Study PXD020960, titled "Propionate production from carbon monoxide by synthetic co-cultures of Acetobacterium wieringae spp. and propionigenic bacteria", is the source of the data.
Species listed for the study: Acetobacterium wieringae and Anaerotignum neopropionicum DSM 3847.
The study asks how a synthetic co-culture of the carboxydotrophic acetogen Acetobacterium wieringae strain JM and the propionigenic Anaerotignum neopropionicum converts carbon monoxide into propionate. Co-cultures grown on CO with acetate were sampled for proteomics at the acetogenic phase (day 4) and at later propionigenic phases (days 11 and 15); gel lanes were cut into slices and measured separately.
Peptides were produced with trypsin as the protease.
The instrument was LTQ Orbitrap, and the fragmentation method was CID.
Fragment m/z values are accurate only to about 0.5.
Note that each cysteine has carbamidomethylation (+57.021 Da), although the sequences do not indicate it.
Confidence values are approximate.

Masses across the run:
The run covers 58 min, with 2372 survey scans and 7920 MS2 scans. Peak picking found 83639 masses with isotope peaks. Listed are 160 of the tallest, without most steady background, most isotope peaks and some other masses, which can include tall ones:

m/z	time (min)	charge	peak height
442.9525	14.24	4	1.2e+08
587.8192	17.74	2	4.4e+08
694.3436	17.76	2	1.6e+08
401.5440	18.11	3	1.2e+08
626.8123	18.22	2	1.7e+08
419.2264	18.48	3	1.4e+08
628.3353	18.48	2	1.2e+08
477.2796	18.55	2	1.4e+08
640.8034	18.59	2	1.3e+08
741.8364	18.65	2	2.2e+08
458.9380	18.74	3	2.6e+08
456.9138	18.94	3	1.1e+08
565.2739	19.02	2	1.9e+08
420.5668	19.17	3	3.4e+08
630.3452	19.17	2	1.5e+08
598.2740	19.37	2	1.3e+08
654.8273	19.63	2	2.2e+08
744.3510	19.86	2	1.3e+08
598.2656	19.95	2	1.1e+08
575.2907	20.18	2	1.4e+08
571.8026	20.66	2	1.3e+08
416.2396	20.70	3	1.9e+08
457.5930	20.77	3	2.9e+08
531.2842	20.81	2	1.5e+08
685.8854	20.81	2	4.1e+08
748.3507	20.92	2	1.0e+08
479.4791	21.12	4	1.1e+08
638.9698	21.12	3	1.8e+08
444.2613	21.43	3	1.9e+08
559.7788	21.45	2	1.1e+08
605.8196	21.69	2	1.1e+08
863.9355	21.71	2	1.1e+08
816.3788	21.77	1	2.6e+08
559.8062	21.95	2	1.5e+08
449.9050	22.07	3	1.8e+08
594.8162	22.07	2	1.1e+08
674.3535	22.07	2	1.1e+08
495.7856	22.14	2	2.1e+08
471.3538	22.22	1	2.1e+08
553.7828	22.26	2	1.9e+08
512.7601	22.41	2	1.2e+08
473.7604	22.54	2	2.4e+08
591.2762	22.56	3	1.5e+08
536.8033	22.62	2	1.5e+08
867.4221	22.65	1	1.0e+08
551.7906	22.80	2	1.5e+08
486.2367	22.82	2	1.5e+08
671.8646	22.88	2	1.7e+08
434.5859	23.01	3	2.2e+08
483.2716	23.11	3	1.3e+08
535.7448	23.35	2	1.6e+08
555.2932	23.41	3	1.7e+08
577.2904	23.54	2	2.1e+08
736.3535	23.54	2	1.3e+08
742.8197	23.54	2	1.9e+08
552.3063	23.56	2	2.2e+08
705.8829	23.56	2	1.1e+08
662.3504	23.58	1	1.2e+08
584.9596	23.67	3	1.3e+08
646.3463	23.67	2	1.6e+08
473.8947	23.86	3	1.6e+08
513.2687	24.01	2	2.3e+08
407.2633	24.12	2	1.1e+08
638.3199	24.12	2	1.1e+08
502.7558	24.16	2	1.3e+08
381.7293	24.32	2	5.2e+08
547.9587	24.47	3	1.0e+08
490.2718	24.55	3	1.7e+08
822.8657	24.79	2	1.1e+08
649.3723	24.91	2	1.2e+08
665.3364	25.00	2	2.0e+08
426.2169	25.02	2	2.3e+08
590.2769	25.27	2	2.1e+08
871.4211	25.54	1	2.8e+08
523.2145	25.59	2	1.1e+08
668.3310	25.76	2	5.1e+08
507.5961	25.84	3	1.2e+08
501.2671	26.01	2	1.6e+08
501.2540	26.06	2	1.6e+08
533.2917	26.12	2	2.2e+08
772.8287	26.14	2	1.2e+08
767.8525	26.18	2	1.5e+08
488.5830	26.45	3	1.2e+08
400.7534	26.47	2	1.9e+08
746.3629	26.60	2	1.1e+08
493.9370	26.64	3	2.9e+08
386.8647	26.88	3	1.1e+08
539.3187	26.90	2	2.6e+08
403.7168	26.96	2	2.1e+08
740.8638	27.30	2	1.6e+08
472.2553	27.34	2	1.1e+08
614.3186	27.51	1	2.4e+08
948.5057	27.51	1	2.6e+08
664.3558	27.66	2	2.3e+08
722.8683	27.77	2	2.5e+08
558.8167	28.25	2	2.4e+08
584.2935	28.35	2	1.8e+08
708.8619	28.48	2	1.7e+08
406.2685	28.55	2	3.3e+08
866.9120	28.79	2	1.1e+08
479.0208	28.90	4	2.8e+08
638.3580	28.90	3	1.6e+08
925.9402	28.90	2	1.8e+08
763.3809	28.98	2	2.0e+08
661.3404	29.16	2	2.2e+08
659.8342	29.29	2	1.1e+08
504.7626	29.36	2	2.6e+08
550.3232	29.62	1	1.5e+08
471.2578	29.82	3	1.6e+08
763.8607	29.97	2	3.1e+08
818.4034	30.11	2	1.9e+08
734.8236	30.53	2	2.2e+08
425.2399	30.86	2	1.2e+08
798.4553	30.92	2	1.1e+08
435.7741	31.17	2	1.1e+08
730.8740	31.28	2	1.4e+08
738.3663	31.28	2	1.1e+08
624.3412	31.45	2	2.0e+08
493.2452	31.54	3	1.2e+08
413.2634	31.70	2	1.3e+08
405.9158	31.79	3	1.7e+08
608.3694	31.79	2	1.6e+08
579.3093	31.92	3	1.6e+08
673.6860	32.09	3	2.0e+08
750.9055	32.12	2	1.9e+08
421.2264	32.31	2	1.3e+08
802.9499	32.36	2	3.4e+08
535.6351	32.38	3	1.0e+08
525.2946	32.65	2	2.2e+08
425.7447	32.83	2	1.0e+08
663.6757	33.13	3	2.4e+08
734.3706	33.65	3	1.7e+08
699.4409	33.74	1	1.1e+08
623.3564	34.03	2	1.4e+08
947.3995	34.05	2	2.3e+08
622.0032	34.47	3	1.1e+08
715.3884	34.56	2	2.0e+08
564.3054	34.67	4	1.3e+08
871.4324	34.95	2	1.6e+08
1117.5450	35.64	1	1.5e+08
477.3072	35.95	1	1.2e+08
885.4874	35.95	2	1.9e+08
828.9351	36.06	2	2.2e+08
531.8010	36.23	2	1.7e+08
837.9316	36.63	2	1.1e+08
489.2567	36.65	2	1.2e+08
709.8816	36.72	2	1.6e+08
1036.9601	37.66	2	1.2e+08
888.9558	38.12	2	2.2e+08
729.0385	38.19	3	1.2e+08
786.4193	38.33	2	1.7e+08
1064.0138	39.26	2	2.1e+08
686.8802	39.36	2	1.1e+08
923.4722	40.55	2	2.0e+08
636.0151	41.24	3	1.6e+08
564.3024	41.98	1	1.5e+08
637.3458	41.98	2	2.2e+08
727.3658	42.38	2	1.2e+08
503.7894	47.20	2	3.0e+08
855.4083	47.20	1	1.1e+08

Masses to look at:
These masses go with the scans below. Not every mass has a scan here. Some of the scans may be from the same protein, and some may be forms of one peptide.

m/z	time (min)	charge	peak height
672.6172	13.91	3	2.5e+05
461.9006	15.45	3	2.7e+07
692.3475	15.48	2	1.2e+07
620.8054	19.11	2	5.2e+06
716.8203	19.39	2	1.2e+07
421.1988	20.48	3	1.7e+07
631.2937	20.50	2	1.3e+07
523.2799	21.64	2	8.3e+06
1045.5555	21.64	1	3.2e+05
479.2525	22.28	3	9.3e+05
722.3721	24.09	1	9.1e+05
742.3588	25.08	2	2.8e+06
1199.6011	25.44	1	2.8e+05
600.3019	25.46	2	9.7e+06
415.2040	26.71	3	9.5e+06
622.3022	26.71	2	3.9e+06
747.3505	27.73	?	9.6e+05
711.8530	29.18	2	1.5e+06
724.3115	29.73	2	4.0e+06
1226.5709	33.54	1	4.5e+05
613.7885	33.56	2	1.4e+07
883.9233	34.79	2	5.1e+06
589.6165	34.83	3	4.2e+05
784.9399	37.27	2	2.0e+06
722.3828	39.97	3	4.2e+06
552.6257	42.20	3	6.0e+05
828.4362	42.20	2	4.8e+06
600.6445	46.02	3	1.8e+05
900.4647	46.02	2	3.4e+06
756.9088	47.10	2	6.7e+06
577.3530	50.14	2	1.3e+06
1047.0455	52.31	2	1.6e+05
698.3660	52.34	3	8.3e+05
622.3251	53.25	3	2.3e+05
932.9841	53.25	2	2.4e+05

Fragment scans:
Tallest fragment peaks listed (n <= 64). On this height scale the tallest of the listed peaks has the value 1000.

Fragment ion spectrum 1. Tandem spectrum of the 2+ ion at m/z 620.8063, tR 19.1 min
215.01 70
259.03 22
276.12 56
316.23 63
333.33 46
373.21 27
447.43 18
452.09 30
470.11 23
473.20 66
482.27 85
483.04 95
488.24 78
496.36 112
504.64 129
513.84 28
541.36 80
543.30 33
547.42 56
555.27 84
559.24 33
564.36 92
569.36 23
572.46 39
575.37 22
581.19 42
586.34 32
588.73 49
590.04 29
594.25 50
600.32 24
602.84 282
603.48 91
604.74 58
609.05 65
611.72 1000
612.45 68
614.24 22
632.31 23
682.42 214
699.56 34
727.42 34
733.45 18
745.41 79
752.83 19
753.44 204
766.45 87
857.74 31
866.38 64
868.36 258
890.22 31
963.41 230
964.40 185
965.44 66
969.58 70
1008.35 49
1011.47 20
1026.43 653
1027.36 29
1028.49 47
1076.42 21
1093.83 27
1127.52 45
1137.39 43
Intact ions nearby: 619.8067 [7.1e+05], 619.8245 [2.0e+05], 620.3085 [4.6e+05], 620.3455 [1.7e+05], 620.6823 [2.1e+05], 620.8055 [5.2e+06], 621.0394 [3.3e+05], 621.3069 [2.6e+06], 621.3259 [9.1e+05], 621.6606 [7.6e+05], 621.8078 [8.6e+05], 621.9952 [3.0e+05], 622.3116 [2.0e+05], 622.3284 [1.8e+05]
Annotation:
* 333.33 = y3 +SVK
* 496.36 = y4 +Y
* 682.42 = y6 +AD
* 753.44 = y7 +A
* 868.36 = y8 +D
* 969.58 = y9 +T
* 1026.43 = y10 +G
* 513.84 = y10 2+
* 1127.52 = y11 +T
* 564.36 = y11 2+
* 373.21 = b4
* 488.24 = b5 +D
* 559.24 = b6 +A
* 745.41 = b8 +AD
* 316.23 = y3-NH3
* 594.25 = y5-NH3
* 555.27 = y11-H2O 2+
* 541.36 = b6-H2O
* 727.42 = b8-H2O
* 1076.42 = b11-H2O
* 611.72 = prec-H2O 2+
* 1027.36 = y10 M+1
Ranking: {"LTGTDAADYSVK": "99%"}
From: Clostridial hydrophobic W (FXB42_07875, A0A5D0WPG9, Acetobacterium wieringae)

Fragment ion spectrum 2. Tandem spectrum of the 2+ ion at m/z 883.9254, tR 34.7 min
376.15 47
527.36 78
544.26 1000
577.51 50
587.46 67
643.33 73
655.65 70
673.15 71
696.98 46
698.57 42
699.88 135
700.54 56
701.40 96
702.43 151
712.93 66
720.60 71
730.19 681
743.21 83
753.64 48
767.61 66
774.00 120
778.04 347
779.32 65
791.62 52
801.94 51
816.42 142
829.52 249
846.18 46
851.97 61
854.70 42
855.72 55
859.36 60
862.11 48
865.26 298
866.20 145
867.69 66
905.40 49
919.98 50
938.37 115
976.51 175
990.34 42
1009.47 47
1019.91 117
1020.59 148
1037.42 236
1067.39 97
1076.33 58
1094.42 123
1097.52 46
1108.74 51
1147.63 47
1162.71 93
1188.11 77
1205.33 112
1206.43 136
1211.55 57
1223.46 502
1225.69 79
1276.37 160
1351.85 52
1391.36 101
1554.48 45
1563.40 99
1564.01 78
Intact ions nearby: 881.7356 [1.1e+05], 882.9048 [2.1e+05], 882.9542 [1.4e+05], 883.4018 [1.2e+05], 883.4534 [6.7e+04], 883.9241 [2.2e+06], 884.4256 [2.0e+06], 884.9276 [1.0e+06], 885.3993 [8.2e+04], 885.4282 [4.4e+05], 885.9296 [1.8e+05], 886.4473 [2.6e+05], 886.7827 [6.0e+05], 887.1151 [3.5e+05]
Annotation:
* 544.26 = y5
* 673.15 = y6 +E
* 730.19 = y7 +G
* 829.52 = y8 +V
* 976.51 = y9 +F
* 1162.71 = y11 +GE
* 1276.37 = y12 +N
* 1391.36 = y13 +D
* 1554.48 = y14 +Y
* 778.04 = y14 2+
* 376.15 = b3 +LVY
* 938.37 = b8
* 1037.42 = b9 +V
* 1094.42 = b10 +G
* 1223.46 = b11 +E
* 1563.40 = b14 +PGW
* 1020.59 = b9-NH3
* 1076.33 = b10-H2O
* 1205.33 = b11-H2O
* 1206.43 = b11-NH3
* 1009.47 = a9
Ranking: {"LVYDNGEFVGEPGWGK": "99%"}
From: D-hydantoinase (hyuA, A0A136WDC0, Anaerotignum neopropionicum)

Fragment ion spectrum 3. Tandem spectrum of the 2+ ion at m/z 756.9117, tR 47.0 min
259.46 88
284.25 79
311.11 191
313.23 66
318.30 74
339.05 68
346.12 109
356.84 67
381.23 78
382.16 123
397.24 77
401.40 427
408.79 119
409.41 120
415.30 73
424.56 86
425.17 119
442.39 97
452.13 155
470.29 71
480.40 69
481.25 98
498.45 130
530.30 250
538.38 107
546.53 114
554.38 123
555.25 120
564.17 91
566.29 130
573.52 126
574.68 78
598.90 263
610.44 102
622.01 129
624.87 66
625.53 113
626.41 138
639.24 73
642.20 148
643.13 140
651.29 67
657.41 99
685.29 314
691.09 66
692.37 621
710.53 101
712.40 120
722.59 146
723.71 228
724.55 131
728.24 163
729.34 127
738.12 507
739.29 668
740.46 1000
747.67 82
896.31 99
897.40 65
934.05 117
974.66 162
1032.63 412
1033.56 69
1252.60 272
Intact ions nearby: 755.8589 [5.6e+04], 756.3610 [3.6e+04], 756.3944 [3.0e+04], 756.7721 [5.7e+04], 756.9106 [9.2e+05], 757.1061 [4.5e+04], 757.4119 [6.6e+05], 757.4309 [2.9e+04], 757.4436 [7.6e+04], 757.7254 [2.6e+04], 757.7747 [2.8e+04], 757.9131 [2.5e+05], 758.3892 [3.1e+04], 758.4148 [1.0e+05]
Annotation:
* 346.12 = y3 +AQK
* 546.53 = y5 +IS
* 1032.63 = y9
* 1252.60 = y11 +GY
* 318.30 = b3 +IFG
* 481.25 = b4 +Y
* 415.30 = y4-H2O
* 657.41 = y6-H2O
* 1033.56 = y9 M+1
Ranking: {"IFGYPFIEISAQK": "90%"}
From: Ferrous iron transport protein B (feoB_2, A0A1F2PGX5, Acetobacterium wieringae)

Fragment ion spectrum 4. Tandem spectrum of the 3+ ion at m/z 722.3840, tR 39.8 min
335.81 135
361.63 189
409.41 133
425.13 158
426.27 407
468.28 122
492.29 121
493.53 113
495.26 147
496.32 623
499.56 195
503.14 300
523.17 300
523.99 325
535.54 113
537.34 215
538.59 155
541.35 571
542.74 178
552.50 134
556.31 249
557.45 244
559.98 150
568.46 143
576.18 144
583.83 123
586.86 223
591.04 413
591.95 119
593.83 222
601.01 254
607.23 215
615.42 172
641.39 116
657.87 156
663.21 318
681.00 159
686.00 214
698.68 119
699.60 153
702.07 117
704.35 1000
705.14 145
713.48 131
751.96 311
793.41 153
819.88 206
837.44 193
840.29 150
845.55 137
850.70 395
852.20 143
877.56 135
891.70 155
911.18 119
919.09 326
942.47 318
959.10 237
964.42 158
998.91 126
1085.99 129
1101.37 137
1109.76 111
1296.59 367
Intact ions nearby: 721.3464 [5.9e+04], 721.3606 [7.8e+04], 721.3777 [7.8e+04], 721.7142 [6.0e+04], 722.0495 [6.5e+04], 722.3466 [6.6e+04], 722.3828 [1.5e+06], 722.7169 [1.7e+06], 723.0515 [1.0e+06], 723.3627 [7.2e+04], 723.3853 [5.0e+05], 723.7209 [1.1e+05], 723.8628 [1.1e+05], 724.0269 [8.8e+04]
Annotation: -
Ranking: unknown

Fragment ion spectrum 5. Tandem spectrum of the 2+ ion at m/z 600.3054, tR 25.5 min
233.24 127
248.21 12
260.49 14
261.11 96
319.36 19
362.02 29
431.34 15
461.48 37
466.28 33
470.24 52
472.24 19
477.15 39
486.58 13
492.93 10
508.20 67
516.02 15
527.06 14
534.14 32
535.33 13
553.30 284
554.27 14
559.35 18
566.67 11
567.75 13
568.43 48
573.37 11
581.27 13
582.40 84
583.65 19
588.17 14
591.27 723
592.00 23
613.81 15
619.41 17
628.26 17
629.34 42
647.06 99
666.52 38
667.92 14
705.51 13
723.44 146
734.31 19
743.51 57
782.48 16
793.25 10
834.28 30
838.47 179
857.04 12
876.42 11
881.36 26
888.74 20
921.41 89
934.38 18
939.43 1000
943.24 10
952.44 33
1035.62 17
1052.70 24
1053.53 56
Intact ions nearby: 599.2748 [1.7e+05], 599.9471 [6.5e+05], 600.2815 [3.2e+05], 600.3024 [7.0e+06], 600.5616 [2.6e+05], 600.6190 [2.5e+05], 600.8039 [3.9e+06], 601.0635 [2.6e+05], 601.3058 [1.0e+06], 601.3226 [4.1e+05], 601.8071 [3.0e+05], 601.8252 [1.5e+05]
Annotation:
* 466.28 = y4
* 553.30 = y5 +S
* 666.52 = y6 +I
* 723.44 = y7 +G
* 838.47 = y8 +D
* 939.43 = y9 +T
* 470.24 = y9 2+
* 1052.70 = y10 +I
* 261.11 = b2 +FI
* 477.15 = b4 +TD
* 534.14 = b5 +G
* 647.06 = b6 +I
* 881.36 = b8 +SM(+15.99)
* 952.44 = b9 +A
* 1053.53 = b10 +T
* 921.41 = y9-H2O
* 629.34 = b6-H2O
* 233.24 = a2
* 591.27 = prec-H2O 2+
* 554.27 = y5 M+1
Ranking: {"FITDGISM(+15.99)ATK": "99%"}
From: Ferrous iron transport protein B (feoB_2, A0A1F2PGX5, Acetobacterium wieringae)

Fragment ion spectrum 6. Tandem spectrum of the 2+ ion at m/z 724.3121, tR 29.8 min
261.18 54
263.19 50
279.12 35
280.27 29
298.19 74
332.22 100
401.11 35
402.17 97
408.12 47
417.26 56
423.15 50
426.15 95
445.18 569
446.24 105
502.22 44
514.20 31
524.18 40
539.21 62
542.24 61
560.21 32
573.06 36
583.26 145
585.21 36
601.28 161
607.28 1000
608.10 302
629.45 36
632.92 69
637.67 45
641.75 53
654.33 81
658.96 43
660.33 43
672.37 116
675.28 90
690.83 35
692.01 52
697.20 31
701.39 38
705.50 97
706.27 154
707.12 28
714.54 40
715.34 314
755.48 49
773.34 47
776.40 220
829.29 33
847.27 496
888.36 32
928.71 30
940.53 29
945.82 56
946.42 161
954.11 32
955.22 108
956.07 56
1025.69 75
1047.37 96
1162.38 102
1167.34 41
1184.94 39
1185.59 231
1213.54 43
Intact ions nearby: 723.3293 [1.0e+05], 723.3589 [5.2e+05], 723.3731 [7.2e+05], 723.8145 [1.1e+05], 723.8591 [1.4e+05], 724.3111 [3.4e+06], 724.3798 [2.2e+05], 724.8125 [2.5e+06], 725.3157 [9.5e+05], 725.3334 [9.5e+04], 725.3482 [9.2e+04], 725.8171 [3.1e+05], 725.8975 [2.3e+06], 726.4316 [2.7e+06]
Annotation:
* 263.19 = y2 +PF
* 423.15 = y3 +C
* 560.21 = y4 +H
* 675.28 = y5 +D
* 776.40 = y6 +T
* 847.27 = y7 +A
* 946.42 = y8 +V
* 1047.37 = y9 +T
* 1162.38 = y10 +D
* 401.11 = b4
* 502.22 = b5 +T
* 601.28 = b6 +V
* 672.37 = b7 +A
* 773.34 = b8 +T
* 888.36 = b9 +D
* 1185.59 = b11 +HC
* 542.24 = y4-H2O
* 829.29 = y7-H2O
* 583.26 = b6-H2O
* 654.33 = b7-H2O
* 755.48 = b8-H2O
* 1167.34 = b11-H2O
* 715.34 = prec-H2O 2+
Ranking: {"GDIDTVATDHCPF": "99%"}
From: D-hydantoinase (hyuA, A0A136WDC0, Anaerotignum neopropionicum)

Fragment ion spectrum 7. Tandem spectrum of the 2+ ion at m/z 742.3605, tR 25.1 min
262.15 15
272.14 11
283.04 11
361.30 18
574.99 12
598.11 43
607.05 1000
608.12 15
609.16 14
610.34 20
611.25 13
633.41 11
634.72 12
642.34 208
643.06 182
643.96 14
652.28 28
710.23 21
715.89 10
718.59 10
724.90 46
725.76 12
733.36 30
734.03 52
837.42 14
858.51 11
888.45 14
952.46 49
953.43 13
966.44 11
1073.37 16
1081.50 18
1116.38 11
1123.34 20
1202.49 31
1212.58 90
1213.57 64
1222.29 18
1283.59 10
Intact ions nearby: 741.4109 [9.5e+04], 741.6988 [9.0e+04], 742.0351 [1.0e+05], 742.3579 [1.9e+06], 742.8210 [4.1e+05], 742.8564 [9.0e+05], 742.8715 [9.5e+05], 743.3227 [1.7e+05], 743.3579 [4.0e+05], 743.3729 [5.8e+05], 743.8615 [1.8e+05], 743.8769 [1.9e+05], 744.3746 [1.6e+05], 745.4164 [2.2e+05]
Annotation:
* 262.15 = y2 +SR
* 952.46 = y8
* 1212.58 = y10 +PY
* 607.05 = y10 2+
* 642.34 = y11 2+ +A
* 733.36 = prec-H2O 2+
* 953.43 = y8 M+1
* 1213.57 = y10 M+1
Ranking: {"SLAPYSM(+15.99)DEIVSR": "99%"}
From: Ferrous iron transport protein B (feoB_2, A0A1F2PGX5, Acetobacterium wieringae)

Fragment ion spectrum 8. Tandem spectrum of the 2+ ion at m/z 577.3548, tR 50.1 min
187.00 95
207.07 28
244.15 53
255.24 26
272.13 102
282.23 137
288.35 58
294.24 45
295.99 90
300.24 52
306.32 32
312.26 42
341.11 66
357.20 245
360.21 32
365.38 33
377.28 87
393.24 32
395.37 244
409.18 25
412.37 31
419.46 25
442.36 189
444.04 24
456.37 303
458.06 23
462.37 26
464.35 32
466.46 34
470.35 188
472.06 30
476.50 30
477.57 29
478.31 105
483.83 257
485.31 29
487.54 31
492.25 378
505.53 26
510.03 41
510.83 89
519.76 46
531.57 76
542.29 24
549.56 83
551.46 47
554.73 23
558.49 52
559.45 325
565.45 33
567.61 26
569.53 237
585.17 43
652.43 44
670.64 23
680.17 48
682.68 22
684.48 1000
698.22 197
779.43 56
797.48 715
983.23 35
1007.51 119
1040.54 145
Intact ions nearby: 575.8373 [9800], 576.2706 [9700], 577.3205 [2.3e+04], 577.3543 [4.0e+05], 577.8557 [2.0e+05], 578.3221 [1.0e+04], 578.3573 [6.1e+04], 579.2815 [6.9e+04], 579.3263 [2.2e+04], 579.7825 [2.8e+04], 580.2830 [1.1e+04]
Annotation:
* 456.37 = y4
* 569.53 = y5 +I
* 684.48 = y6 +D
* 797.48 = y7 +I
* 492.25 = y8 2+ +W
* 1040.54 = y9 +G
* 357.20 = b3 +LGW
* 470.35 = b4 +I
* 585.17 = b5 +D
* 698.22 = b6 +I
* 1007.51 = b9 +PVL
* 779.43 = y7-H2O
* 442.36 = a4
Ranking: {"LGWIDIPVLK": "99%"}
From: Adenylosuccinate synthetase (purA, A0A5D0WUW0, Acetobacterium wieringae)

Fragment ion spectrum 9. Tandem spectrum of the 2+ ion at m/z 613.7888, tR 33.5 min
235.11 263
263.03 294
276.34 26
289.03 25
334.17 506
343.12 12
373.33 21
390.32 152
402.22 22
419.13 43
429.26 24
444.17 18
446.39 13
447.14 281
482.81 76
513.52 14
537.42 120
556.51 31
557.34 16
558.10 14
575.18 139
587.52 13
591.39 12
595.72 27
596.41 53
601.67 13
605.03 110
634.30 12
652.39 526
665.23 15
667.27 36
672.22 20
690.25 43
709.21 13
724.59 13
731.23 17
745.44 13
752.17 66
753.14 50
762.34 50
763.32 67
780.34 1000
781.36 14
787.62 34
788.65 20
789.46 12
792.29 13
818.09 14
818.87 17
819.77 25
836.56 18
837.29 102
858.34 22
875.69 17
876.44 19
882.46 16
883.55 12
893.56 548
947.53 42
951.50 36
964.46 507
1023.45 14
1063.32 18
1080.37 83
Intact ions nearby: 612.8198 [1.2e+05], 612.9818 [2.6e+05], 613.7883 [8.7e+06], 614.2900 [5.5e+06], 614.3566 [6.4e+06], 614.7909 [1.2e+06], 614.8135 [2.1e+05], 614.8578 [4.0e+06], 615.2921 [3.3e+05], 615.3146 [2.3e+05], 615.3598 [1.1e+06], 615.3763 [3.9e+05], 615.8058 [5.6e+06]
Annotation:
* 276.34 = y2 +EK
* 390.32 = y3 +N
* 537.42 = y4 +F
* 652.39 = y5 +D
* 780.34 = y6 +Q
* 893.56 = y7 +L
* 964.46 = y8 +A
* 482.81 = y8 2+
* 556.51 = y9 2+ +F
* 263.03 = b2 +DF
* 334.17 = b3 +A
* 447.14 = b4 +L
* 575.18 = b5 +Q
* 690.25 = b6 +D
* 837.29 = b7 +F
* 951.50 = b8 +N
* 1080.37 = b9 +E
* 762.34 = y6-H2O
* 763.32 = y6-NH3
* 947.53 = y8-NH3
* 429.26 = b4-H2O
* 235.11 = a2
* 419.13 = a4
* 605.03 = prec-H2O 2+
* 781.36 = y6 M+1
Ranking: {"DFALQDFNEK": "99%"}
From: D-hydantoinase (hyuA, A0A136WDC0, Anaerotignum neopropionicum)

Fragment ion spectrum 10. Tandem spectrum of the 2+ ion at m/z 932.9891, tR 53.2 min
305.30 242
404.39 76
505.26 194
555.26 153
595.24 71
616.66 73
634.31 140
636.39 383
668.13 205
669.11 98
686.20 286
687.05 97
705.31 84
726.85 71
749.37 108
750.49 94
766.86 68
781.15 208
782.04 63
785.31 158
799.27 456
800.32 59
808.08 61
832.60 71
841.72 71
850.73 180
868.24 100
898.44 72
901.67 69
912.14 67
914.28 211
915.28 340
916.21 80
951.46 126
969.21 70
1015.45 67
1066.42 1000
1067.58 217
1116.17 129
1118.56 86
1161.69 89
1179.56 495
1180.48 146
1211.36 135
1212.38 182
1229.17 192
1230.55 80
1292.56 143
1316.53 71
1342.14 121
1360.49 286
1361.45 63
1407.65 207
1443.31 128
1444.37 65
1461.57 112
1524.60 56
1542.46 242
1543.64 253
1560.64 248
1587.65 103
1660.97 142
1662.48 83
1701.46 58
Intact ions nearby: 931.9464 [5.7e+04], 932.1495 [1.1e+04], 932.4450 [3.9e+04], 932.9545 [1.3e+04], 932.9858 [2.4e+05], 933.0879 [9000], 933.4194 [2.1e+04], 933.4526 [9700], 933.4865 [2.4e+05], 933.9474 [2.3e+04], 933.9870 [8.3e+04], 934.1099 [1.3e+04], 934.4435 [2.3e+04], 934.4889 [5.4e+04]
Annotation:
* 505.26 = y5
* 636.39 = y6 +M
* 749.37 = y7 +L
* 951.46 = y9 +TT
* 1066.42 = y10 +D
* 1179.56 = y11 +I
* 1292.56 = y12 +L
* 1407.65 = y13 +D
* 686.20 = b7
* 799.27 = b8 +I
* 914.28 = b9 +D
* 1015.45 = b10 +T
* 1360.49 = b13 +TLM
* 1461.57 = b14 +T
* 1560.64 = b15 +V
* 555.26 = b6-H2O
* 668.13 = b7-H2O
* 781.15 = b8-H2O
* 669.11 = b7-H2O M+1
* 687.05 = b7 M+1
* 782.04 = b8-H2O M+1
* 800.32 = b8 M+1
* 1067.58 = y10 M+1
* 1180.48 = y11 M+1
* 1361.45 = b13 M+1
Ranking: {"SLADADLIDTTLMTVTGK": "99%"}
From: Dihydroxy-acid dehydratase (ilvD, A0A5D0WGX6, Acetobacterium wieringae)

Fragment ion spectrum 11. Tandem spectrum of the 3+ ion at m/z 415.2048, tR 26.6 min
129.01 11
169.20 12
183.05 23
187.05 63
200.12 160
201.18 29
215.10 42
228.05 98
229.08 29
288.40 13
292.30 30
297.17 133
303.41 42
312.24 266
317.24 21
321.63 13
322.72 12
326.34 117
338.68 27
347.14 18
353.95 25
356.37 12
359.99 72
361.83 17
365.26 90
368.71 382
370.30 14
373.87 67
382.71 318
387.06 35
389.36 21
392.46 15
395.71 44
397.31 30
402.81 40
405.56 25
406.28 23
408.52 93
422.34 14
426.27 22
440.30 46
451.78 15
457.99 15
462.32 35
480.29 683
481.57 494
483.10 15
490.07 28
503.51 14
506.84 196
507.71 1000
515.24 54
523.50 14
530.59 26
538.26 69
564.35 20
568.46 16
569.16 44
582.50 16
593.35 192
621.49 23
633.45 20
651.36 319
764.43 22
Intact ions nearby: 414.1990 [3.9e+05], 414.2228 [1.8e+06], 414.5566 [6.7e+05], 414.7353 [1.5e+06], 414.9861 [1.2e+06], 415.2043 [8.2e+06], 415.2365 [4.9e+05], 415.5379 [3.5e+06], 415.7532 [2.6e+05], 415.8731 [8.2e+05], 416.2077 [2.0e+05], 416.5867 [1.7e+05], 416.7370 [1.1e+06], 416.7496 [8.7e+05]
Annotation:
* 365.26 = y3 +SMK
* 480.29 = y4 +D
* 593.35 = y5 +L
* 297.17 = y5 2+
* 353.95 = y6 2+ +L
* 515.24 = y9 2+ +HGE
* 215.10 = b2 +DV
* 538.26 = b5 +HGE
* 651.36 = b6 +L
* 326.34 = b6 2+
* 764.43 = b7 +L
* 382.71 = b7 2+
* 440.30 = b8 2+ +D
* 462.32 = y4-H2O
Ranking: {"DVHGELLDSMK": "99%"}
From: D-hydantoinase (hyuA, A0A136WDC0, Anaerotignum neopropionicum)

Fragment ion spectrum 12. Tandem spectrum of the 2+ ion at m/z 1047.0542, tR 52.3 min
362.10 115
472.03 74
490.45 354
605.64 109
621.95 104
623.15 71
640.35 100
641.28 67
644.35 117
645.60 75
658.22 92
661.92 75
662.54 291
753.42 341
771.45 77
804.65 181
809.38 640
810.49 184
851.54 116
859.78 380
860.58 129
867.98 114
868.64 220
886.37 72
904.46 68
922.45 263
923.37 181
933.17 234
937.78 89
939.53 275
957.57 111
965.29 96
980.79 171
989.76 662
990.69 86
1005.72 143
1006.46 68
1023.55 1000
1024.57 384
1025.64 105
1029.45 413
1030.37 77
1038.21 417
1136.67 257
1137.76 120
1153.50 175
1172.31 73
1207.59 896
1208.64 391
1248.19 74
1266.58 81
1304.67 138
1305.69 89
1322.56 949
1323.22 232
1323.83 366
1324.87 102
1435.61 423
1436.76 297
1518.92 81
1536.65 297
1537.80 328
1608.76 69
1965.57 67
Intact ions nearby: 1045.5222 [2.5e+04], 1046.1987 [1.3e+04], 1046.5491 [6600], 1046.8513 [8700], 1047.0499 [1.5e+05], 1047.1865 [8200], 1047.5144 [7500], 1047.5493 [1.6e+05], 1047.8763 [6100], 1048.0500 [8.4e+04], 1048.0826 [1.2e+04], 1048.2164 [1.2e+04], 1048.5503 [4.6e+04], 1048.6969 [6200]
Annotation:
* 362.10 = y3 +NTK
* 490.45 = y4 +K
* 809.38 = y7 +FGD
* 922.45 = y8 +L
* 1023.55 = y9 +T
* 1136.67 = y10 +I
* 1207.59 = y11 +A
* 1322.56 = y12 +D
* 661.92 = y12 2+
* 1435.61 = y13 +I
* 1536.65 = y14 +T
* 804.65 = y15 2+ +A
* 868.64 = y16 2+ +Q
* 933.17 = y17 2+ +E
* 989.76 = y18 2+ +L
* 658.22 = b6
* 771.45 = b7 +I
* 886.37 = b8 +D
* 957.57 = b9 +A
* 644.35 = y6-H2O
* 904.46 = y8-H2O
* 1006.46 = y9-NH3
* 1304.67 = y12-H2O
* 1518.92 = y14-H2O
* 640.35 = b6-H2O
* 753.42 = b7-H2O
* 939.53 = b9-H2O
* 1153.50 = b11-H2O
* 1266.58 = b12-H2O
* 1038.21 = prec-H2O 2+
* 810.49 = y7 M+1
* 923.37 = y8 M+1
* 1024.57 = y9 M+1
* 1137.76 = y10 M+1
* 1208.64 = y11 M+1
* 1305.69 = y12-H2O M+1
* 1436.76 = y13 M+1
* 1537.80 = y14 M+1
Ranking: {"DLEQATIDAITLFGDKNTK": "90%"}
From: Type I restriction enzyme endonuclease subunit (FXB42_06660, A0A5D0WQR7, Acetobacterium wieringae)

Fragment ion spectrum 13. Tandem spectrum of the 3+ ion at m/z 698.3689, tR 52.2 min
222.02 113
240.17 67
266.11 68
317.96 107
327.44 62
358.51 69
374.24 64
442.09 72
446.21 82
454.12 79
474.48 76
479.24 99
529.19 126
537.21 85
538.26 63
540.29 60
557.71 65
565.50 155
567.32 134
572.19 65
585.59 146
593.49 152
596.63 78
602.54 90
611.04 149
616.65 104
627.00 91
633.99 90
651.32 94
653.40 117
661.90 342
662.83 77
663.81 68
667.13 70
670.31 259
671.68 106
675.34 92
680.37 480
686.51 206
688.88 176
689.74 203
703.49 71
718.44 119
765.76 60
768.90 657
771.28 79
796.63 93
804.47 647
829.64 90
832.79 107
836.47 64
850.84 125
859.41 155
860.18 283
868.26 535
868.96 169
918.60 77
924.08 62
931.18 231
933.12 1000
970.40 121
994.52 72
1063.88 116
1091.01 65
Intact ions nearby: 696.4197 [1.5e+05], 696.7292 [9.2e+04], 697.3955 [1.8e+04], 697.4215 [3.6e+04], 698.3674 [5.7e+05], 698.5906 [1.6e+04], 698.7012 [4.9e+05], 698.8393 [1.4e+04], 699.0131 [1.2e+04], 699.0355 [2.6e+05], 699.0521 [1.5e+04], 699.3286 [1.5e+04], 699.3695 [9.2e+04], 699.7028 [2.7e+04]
The same neutral mass as scan 12, at another charge and at about the same time. Shared peaks include that scan's b7, y12 2+, y15 2+, y16 2+ and y17 2+.
Annotation:
* 661.90 = y12 2+
* 718.44 = y13 2+ +I
* 768.90 = y14 2+ +T
* 804.47 = y15 2+ +A
* 868.96 = y16 2+ +Q
* 933.12 = y17 2+ +E
* 771.28 = b7
* 479.24 = b9 2+ +DA
* 540.29 = b5-NH3
* 633.99 = b12-H2O 2+
Ranking: {"DLEQATIDAITLFGDKNTK": "90%"}
From: Type I restriction enzyme endonuclease subunit (FXB42_06660, A0A5D0WQR7, Acetobacterium wieringae)

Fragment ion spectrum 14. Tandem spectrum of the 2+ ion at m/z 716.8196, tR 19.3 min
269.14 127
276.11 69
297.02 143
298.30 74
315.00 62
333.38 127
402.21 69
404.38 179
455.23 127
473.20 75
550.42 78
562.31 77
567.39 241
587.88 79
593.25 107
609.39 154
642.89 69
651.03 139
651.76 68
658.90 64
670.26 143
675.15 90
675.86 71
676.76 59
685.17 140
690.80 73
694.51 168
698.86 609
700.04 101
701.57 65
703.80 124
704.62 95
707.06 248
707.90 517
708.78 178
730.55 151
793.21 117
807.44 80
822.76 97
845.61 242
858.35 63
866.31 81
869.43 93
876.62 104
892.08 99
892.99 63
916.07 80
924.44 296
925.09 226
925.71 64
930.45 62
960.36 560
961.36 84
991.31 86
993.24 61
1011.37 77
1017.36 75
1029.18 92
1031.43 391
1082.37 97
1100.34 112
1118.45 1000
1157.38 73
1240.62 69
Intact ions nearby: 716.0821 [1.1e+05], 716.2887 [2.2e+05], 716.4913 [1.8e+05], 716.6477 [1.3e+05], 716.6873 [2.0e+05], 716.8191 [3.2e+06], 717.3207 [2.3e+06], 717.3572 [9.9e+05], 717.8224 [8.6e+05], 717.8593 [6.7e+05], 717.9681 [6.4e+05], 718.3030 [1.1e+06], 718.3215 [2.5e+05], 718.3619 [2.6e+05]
Annotation:
* 276.11 = y2 +TR
* 333.38 = y3 +G
* 404.38 = y4 +A
* 567.39 = y5 +Y
* 730.55 = y6 +Y
* 845.61 = y7 +D
* 960.36 = y8 +D
* 1031.43 = y9 +A
* 1118.45 = y10 +S
* 609.39 = y11 2+ +V
* 402.21 = b5
* 473.20 = b6 +A
* 866.31 = b9 +DDY
* 1157.38 = b12 +YAG
* 550.42 = y5-NH3
* 455.23 = b6-H2O
* 1011.37 = b10-H2O
* 1240.62 = b13-H2O
* 707.90 = prec-H2O 2+
* 961.36 = y8 M+1
Ranking: {"GGTVSADDYYAGTR": "99%"}
From: D-hydantoinase (hyuA, A0A136WDC0, Anaerotignum neopropionicum)

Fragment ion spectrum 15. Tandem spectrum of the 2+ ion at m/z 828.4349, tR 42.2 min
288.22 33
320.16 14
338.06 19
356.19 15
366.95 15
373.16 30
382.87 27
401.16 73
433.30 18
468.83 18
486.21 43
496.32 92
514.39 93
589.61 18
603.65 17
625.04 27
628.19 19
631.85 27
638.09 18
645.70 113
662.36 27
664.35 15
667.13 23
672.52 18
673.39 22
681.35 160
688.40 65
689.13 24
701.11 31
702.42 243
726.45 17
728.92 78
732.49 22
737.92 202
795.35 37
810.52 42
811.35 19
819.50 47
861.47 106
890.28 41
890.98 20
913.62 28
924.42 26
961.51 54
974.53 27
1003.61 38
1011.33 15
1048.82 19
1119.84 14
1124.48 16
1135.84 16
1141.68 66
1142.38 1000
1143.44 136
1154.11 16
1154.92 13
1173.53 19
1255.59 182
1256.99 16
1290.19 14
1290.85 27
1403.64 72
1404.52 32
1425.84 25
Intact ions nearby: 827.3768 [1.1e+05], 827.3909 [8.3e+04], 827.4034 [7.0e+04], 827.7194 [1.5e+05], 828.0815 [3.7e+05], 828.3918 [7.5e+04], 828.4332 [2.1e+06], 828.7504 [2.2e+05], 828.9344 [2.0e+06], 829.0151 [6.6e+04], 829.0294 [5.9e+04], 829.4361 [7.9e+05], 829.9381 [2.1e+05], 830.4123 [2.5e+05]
Annotation:
* 732.49 = y7
* 861.47 = y8 +E
* 974.53 = y9 +I
* 1142.38 = y11 +PA
* 1255.59 = y12 +I
* 1425.84 = y14 +GI
* 288.22 = b3 +TEG
* 401.16 = b4 +I
* 514.39 = b5 +I
* 795.35 = b8 +PAI
* 924.42 = b9 +E
* 1290.85 = b13
* 645.70 = b13 2+
* 1403.64 = b14 +I
* 702.42 = b14 2+
* 737.92 = b15 2+ +A
* 496.32 = b5-H2O
* 373.16 = a4
* 486.21 = a5
* 819.50 = prec-H2O 2+
* 1143.44 = y11 M+1
* 1404.52 = b14 M+1
Ranking: {"TEGIIPAIESAHAIAY": "99%"}
From: Tryptophan synthase beta chain (trpB, A0A5D0WW25, Acetobacterium wieringae)

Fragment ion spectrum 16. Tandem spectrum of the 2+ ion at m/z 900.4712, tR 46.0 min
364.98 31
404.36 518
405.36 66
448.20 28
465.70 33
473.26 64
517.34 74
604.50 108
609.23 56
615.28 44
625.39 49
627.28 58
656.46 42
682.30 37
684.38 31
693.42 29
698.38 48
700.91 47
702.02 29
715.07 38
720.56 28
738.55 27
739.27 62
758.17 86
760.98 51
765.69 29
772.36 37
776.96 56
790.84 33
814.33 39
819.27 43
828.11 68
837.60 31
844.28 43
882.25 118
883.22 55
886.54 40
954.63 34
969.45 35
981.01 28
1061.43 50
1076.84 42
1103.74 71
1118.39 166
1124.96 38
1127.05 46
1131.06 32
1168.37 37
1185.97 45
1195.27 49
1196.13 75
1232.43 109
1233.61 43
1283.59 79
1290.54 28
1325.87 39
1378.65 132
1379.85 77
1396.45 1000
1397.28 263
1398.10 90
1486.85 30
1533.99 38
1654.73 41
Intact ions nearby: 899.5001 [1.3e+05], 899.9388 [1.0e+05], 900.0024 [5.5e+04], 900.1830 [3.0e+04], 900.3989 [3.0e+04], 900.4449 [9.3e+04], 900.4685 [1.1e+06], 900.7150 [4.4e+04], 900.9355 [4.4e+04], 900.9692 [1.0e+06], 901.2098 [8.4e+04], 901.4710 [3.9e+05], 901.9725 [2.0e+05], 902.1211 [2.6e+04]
Annotation:
* 404.36 = y3 +PCK
* 517.34 = y4 +I
* 1061.43 = y9
* 1118.39 = y10 +G
* 758.17 = y14 2+
* 682.30 = b7
* 739.27 = b8 +G
* 1283.59 = b13
* 1396.45 = b14 +I
* 615.28 = y5-NH3
* 1378.65 = b14-H2O
* 405.36 = y3 M+1
* 1397.28 = b14 M+1
Ranking: {"DGIIVAIGNDLSDIPCK": "90%"}
From: D-hydantoinase (hyuA, A0A136WDC0, Anaerotignum neopropionicum)

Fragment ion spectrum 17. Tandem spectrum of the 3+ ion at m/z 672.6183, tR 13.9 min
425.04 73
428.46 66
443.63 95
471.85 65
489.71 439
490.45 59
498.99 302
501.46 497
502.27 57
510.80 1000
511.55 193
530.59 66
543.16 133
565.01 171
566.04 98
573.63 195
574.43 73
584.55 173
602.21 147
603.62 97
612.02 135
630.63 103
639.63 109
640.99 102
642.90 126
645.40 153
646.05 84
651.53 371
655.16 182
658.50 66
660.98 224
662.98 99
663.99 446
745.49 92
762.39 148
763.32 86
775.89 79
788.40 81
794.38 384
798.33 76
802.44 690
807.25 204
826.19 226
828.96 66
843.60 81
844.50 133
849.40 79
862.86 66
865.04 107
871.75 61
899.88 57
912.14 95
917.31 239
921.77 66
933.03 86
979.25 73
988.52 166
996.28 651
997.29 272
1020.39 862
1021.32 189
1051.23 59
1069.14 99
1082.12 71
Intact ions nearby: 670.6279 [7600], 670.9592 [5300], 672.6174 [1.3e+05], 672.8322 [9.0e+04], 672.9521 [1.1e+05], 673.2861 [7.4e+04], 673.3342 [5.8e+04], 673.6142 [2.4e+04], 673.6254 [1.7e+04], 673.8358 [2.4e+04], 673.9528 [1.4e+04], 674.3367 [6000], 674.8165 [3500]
Annotation: -
Ranking: no reliable match

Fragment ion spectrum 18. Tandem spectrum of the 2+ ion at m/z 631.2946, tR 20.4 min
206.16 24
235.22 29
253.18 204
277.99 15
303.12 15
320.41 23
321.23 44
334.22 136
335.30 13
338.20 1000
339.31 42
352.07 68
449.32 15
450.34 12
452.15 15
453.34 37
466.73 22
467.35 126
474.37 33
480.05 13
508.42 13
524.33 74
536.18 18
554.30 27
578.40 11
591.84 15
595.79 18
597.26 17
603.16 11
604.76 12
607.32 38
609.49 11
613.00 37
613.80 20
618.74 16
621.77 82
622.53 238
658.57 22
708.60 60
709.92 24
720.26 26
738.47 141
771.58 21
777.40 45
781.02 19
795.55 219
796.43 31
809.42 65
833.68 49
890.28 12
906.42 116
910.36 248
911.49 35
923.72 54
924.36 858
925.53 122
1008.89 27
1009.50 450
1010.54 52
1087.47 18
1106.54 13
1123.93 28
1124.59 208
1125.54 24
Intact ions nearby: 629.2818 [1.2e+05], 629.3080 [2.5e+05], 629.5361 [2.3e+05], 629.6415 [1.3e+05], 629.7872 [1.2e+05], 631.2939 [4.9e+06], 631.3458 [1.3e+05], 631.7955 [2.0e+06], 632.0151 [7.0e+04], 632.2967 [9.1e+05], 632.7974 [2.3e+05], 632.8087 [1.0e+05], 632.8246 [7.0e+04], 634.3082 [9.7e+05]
Annotation:
* 338.20 = y2 +YR
* 453.34 = y3 +D
* 524.33 = y4 +A
* 708.60 = y6 +AI
* 795.55 = y7 +S
* 910.36 = y8 +D
* 1009.50 = y9 +V
* 1124.59 = y10 +D
* 253.18 = b2 +HD
* 352.07 = b3 +V
* 467.35 = b4 +D
* 554.30 = b5 +S
* 738.47 = b7 +AI
* 809.42 = b8 +A
* 924.36 = b9 +D
* 321.23 = y2-NH3
* 777.40 = y7-H2O
* 235.22 = b2-H2O
* 334.22 = b3-H2O
* 607.32 = b6-H2O
* 720.26 = b7-H2O
* 906.42 = b9-H2O
* 622.53 = prec-H2O 2+
* 796.43 = y7 M+1
* 911.49 = y8 M+1
* 925.53 = b9 M+1
* 1010.54 = y9 M+1
* 1125.54 = y10 M+1
Ranking: {"HDVDSAIADYR": "99%"}
From: Ferrous iron transport protein B (feoB_2, A0A1F2PGX5, Acetobacterium wieringae)

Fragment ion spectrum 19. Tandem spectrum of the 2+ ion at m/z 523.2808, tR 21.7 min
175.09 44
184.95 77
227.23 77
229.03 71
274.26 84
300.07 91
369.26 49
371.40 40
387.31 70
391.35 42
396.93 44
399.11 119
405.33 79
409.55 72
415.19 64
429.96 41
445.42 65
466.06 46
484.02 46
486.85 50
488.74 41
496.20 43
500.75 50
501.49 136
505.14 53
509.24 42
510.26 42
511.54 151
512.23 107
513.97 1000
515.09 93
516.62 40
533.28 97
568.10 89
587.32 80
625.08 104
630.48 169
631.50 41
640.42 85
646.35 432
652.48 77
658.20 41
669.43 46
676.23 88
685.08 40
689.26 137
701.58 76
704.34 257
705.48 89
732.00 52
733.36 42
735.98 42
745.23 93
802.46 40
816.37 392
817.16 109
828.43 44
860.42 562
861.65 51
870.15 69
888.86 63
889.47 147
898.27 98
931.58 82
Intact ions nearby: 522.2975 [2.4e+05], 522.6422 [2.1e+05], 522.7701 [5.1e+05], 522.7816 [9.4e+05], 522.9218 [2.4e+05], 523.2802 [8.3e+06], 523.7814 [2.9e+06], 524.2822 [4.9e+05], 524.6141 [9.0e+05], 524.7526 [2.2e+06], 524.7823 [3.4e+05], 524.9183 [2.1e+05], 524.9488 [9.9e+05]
Annotation:
* 405.33 = y3 +EEK
* 533.28 = y4 +Q
* 646.35 = y5 +I
* 745.23 = y6 +V
* 860.42 = y7 +D
* 184.95 = b2 +AL
* 300.07 = b3 +D
* 399.11 = b4 +V
* 512.23 = b5 +I
* 640.42 = b6 +Q
* 898.27 = b8 +EE
* 513.97 = prec-H2O 2+
Ranking: {"ALDVIQEEK selected as M+1": "90%"}
From: Transcription termination/antitermination protein NusA (nusA, A0A1F2PE08, Acetobacterium wieringae)

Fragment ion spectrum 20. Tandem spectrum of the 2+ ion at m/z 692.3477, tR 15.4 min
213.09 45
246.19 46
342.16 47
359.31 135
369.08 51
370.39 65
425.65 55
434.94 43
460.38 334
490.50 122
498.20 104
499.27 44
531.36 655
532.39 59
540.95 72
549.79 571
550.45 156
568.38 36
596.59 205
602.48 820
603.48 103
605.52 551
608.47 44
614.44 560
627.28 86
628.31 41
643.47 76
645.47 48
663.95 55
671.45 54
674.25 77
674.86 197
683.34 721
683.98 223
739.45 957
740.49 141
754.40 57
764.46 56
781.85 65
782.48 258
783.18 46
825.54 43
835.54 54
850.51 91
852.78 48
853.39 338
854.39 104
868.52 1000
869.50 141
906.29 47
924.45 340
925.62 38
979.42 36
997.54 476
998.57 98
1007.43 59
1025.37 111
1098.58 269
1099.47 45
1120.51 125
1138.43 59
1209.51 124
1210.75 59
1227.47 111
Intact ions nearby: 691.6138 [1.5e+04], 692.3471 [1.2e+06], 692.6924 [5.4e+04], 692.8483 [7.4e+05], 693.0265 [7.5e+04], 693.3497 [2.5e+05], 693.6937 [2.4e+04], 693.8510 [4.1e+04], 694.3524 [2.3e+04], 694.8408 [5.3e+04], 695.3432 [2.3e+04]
Annotation:
* 246.19 = y2 +AR
* 359.31 = y3 +I
* 460.38 = y4 +T
* 531.36 = y5 +A
* 602.48 = y6 +A
* 739.45 = y7 +H
* 370.39 = y7 2+
* 868.52 = y8 +E
* 434.94 = y8 2+
* 997.54 = y9 +E
* 1098.58 = y10 +T
* 549.79 = y10 2+
* 614.44 = y11 2+ +E
* 663.95 = y12 2+ +V
* 782.48 = b7
* 853.39 = b8 +A
* 924.45 = b9 +A
* 1025.37 = b10 +T
* 1138.43 = b11 +I
* 1209.51 = b12 +A
* 342.16 = y3-NH3
* 850.51 = y8-H2O
* 490.50 = y9-H2O 2+
* 369.08 = b4-H2O
* 498.20 = b5-H2O
* 627.28 = b6-H2O
* 764.46 = b7-H2O
* 835.54 = b8-H2O
* 1007.43 = b10-H2O
* 1120.51 = b11-H2O
* 754.40 = a7
* 605.52 = b12 2+ or y11-H2O 2+
* 683.34 = prec-H2O 2+
* 532.39 = y5 M+1
* 603.48 = y6 M+1
* 740.49 = y7 M+1
* 854.39 = b8 M+1
* 869.50 = y8 M+1
* 925.62 = b9 M+1
* 998.57 = y9 M+1
* 1099.47 = y10 M+1
Ranking: {"GVETEEHAATIAR": "99%"}
From: Tryptophan synthase beta chain (trpB, A0A5D0WW25, Acetobacterium wieringae)

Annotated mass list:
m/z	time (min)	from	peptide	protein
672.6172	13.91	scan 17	unlabelled	-
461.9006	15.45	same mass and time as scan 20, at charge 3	GVETEEHAATIAR	trpB
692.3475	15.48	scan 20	GVETEEHAATIAR	trpB
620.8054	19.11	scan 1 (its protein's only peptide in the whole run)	LTGTDAADYSVK	Clostridial hydrophobic W (A0A5D0WPG9) (rests on one peptide)
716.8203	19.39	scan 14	GGTVSADDYYAGTR	hyuA
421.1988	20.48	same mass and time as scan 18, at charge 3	HDVDSAIADYR	Ferrous iron transport protein B (A0A1F2PGX5)
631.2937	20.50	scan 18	HDVDSAIADYR	Ferrous iron transport protein B (A0A1F2PGX5)
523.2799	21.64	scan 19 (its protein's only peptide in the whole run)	ALDVIQEEK selected as M+1	nusA (rests on one peptide)
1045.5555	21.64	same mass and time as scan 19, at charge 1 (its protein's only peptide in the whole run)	ALDVIQEEK selected as M+1	nusA (rests on one peptide)
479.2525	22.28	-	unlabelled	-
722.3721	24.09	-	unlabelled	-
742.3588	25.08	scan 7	SLAPYSM(+15.99)DEIVSR	Ferrous iron transport protein B (A0A1F2PGX5)
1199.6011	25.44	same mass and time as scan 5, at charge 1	FITDGISM(+15.99)ATK	Ferrous iron transport protein B (A0A1F2PGX5)
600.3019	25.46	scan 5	FITDGISM(+15.99)ATK	Ferrous iron transport protein B (A0A1F2PGX5)
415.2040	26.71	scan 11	DVHGELLDSMK	hyuA
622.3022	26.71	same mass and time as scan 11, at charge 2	DVHGELLDSMK	hyuA
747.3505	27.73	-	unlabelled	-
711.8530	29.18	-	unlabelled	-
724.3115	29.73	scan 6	GDIDTVATDHCPF	hyuA
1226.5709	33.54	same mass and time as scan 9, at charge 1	DFALQDFNEK	hyuA
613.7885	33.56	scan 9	DFALQDFNEK	hyuA
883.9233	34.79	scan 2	LVYDNGEFVGEPGWGK	hyuA
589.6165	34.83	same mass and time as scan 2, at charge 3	LVYDNGEFVGEPGWGK	hyuA
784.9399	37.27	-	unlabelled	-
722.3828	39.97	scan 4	unlabelled	-
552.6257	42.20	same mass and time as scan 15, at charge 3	TEGIIPAIESAHAIAY	trpB
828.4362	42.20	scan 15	TEGIIPAIESAHAIAY	trpB
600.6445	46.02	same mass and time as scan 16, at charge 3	DGIIVAIGNDLSDIPCK	hyuA
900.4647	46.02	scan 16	DGIIVAIGNDLSDIPCK	hyuA
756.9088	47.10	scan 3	IFGYPFIEISAQK	Ferrous iron transport protein B (A0A1F2PGX5)
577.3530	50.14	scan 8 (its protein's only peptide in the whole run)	LGWIDIPVLK	purA (rests on one peptide)
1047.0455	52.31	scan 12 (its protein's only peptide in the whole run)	DLEQATIDAITLFGDKNTK	Type I restriction enzyme endonuclease subunit (A0A5D0WQR7) (rests on one peptide)
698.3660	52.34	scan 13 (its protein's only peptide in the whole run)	DLEQATIDAITLFGDKNTK	Type I restriction enzyme endonuclease subunit (A0A5D0WQR7) (rests on one peptide)
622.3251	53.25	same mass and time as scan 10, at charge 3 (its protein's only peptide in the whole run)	SLADADLIDTTLMTVTGK	ilvD (rests on one peptide)
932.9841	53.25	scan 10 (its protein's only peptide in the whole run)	SLADADLIDTTLMTVTGK	ilvD (rests on one peptide)

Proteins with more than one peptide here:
- Scans 2, 6, 9, 11, 14 and 16: 6 peptides of D-hydantoinase (hyuA, A0A136WDC0, Anaerotignum neopropionicum). These scans cover residues 25-41, 67-80, 92-101, 129-139, 303-315 and 429-444 of its 452 residues.
- Scans 3, 5, 7 and 18: 4 peptides of Ferrous iron transport protein B (feoB_2, A0A1F2PGX5, Acetobacterium wieringae). These scans cover residues 61-73, 135-147, 243-253 and 256-266 of its 673 residues.
- Scans 15 and 20: 2 peptides of Tryptophan synthase beta chain (trpB, A0A5D0WW25, Acetobacterium wieringae). These scans cover residues 259-271 and 340-355 of its 394 residues.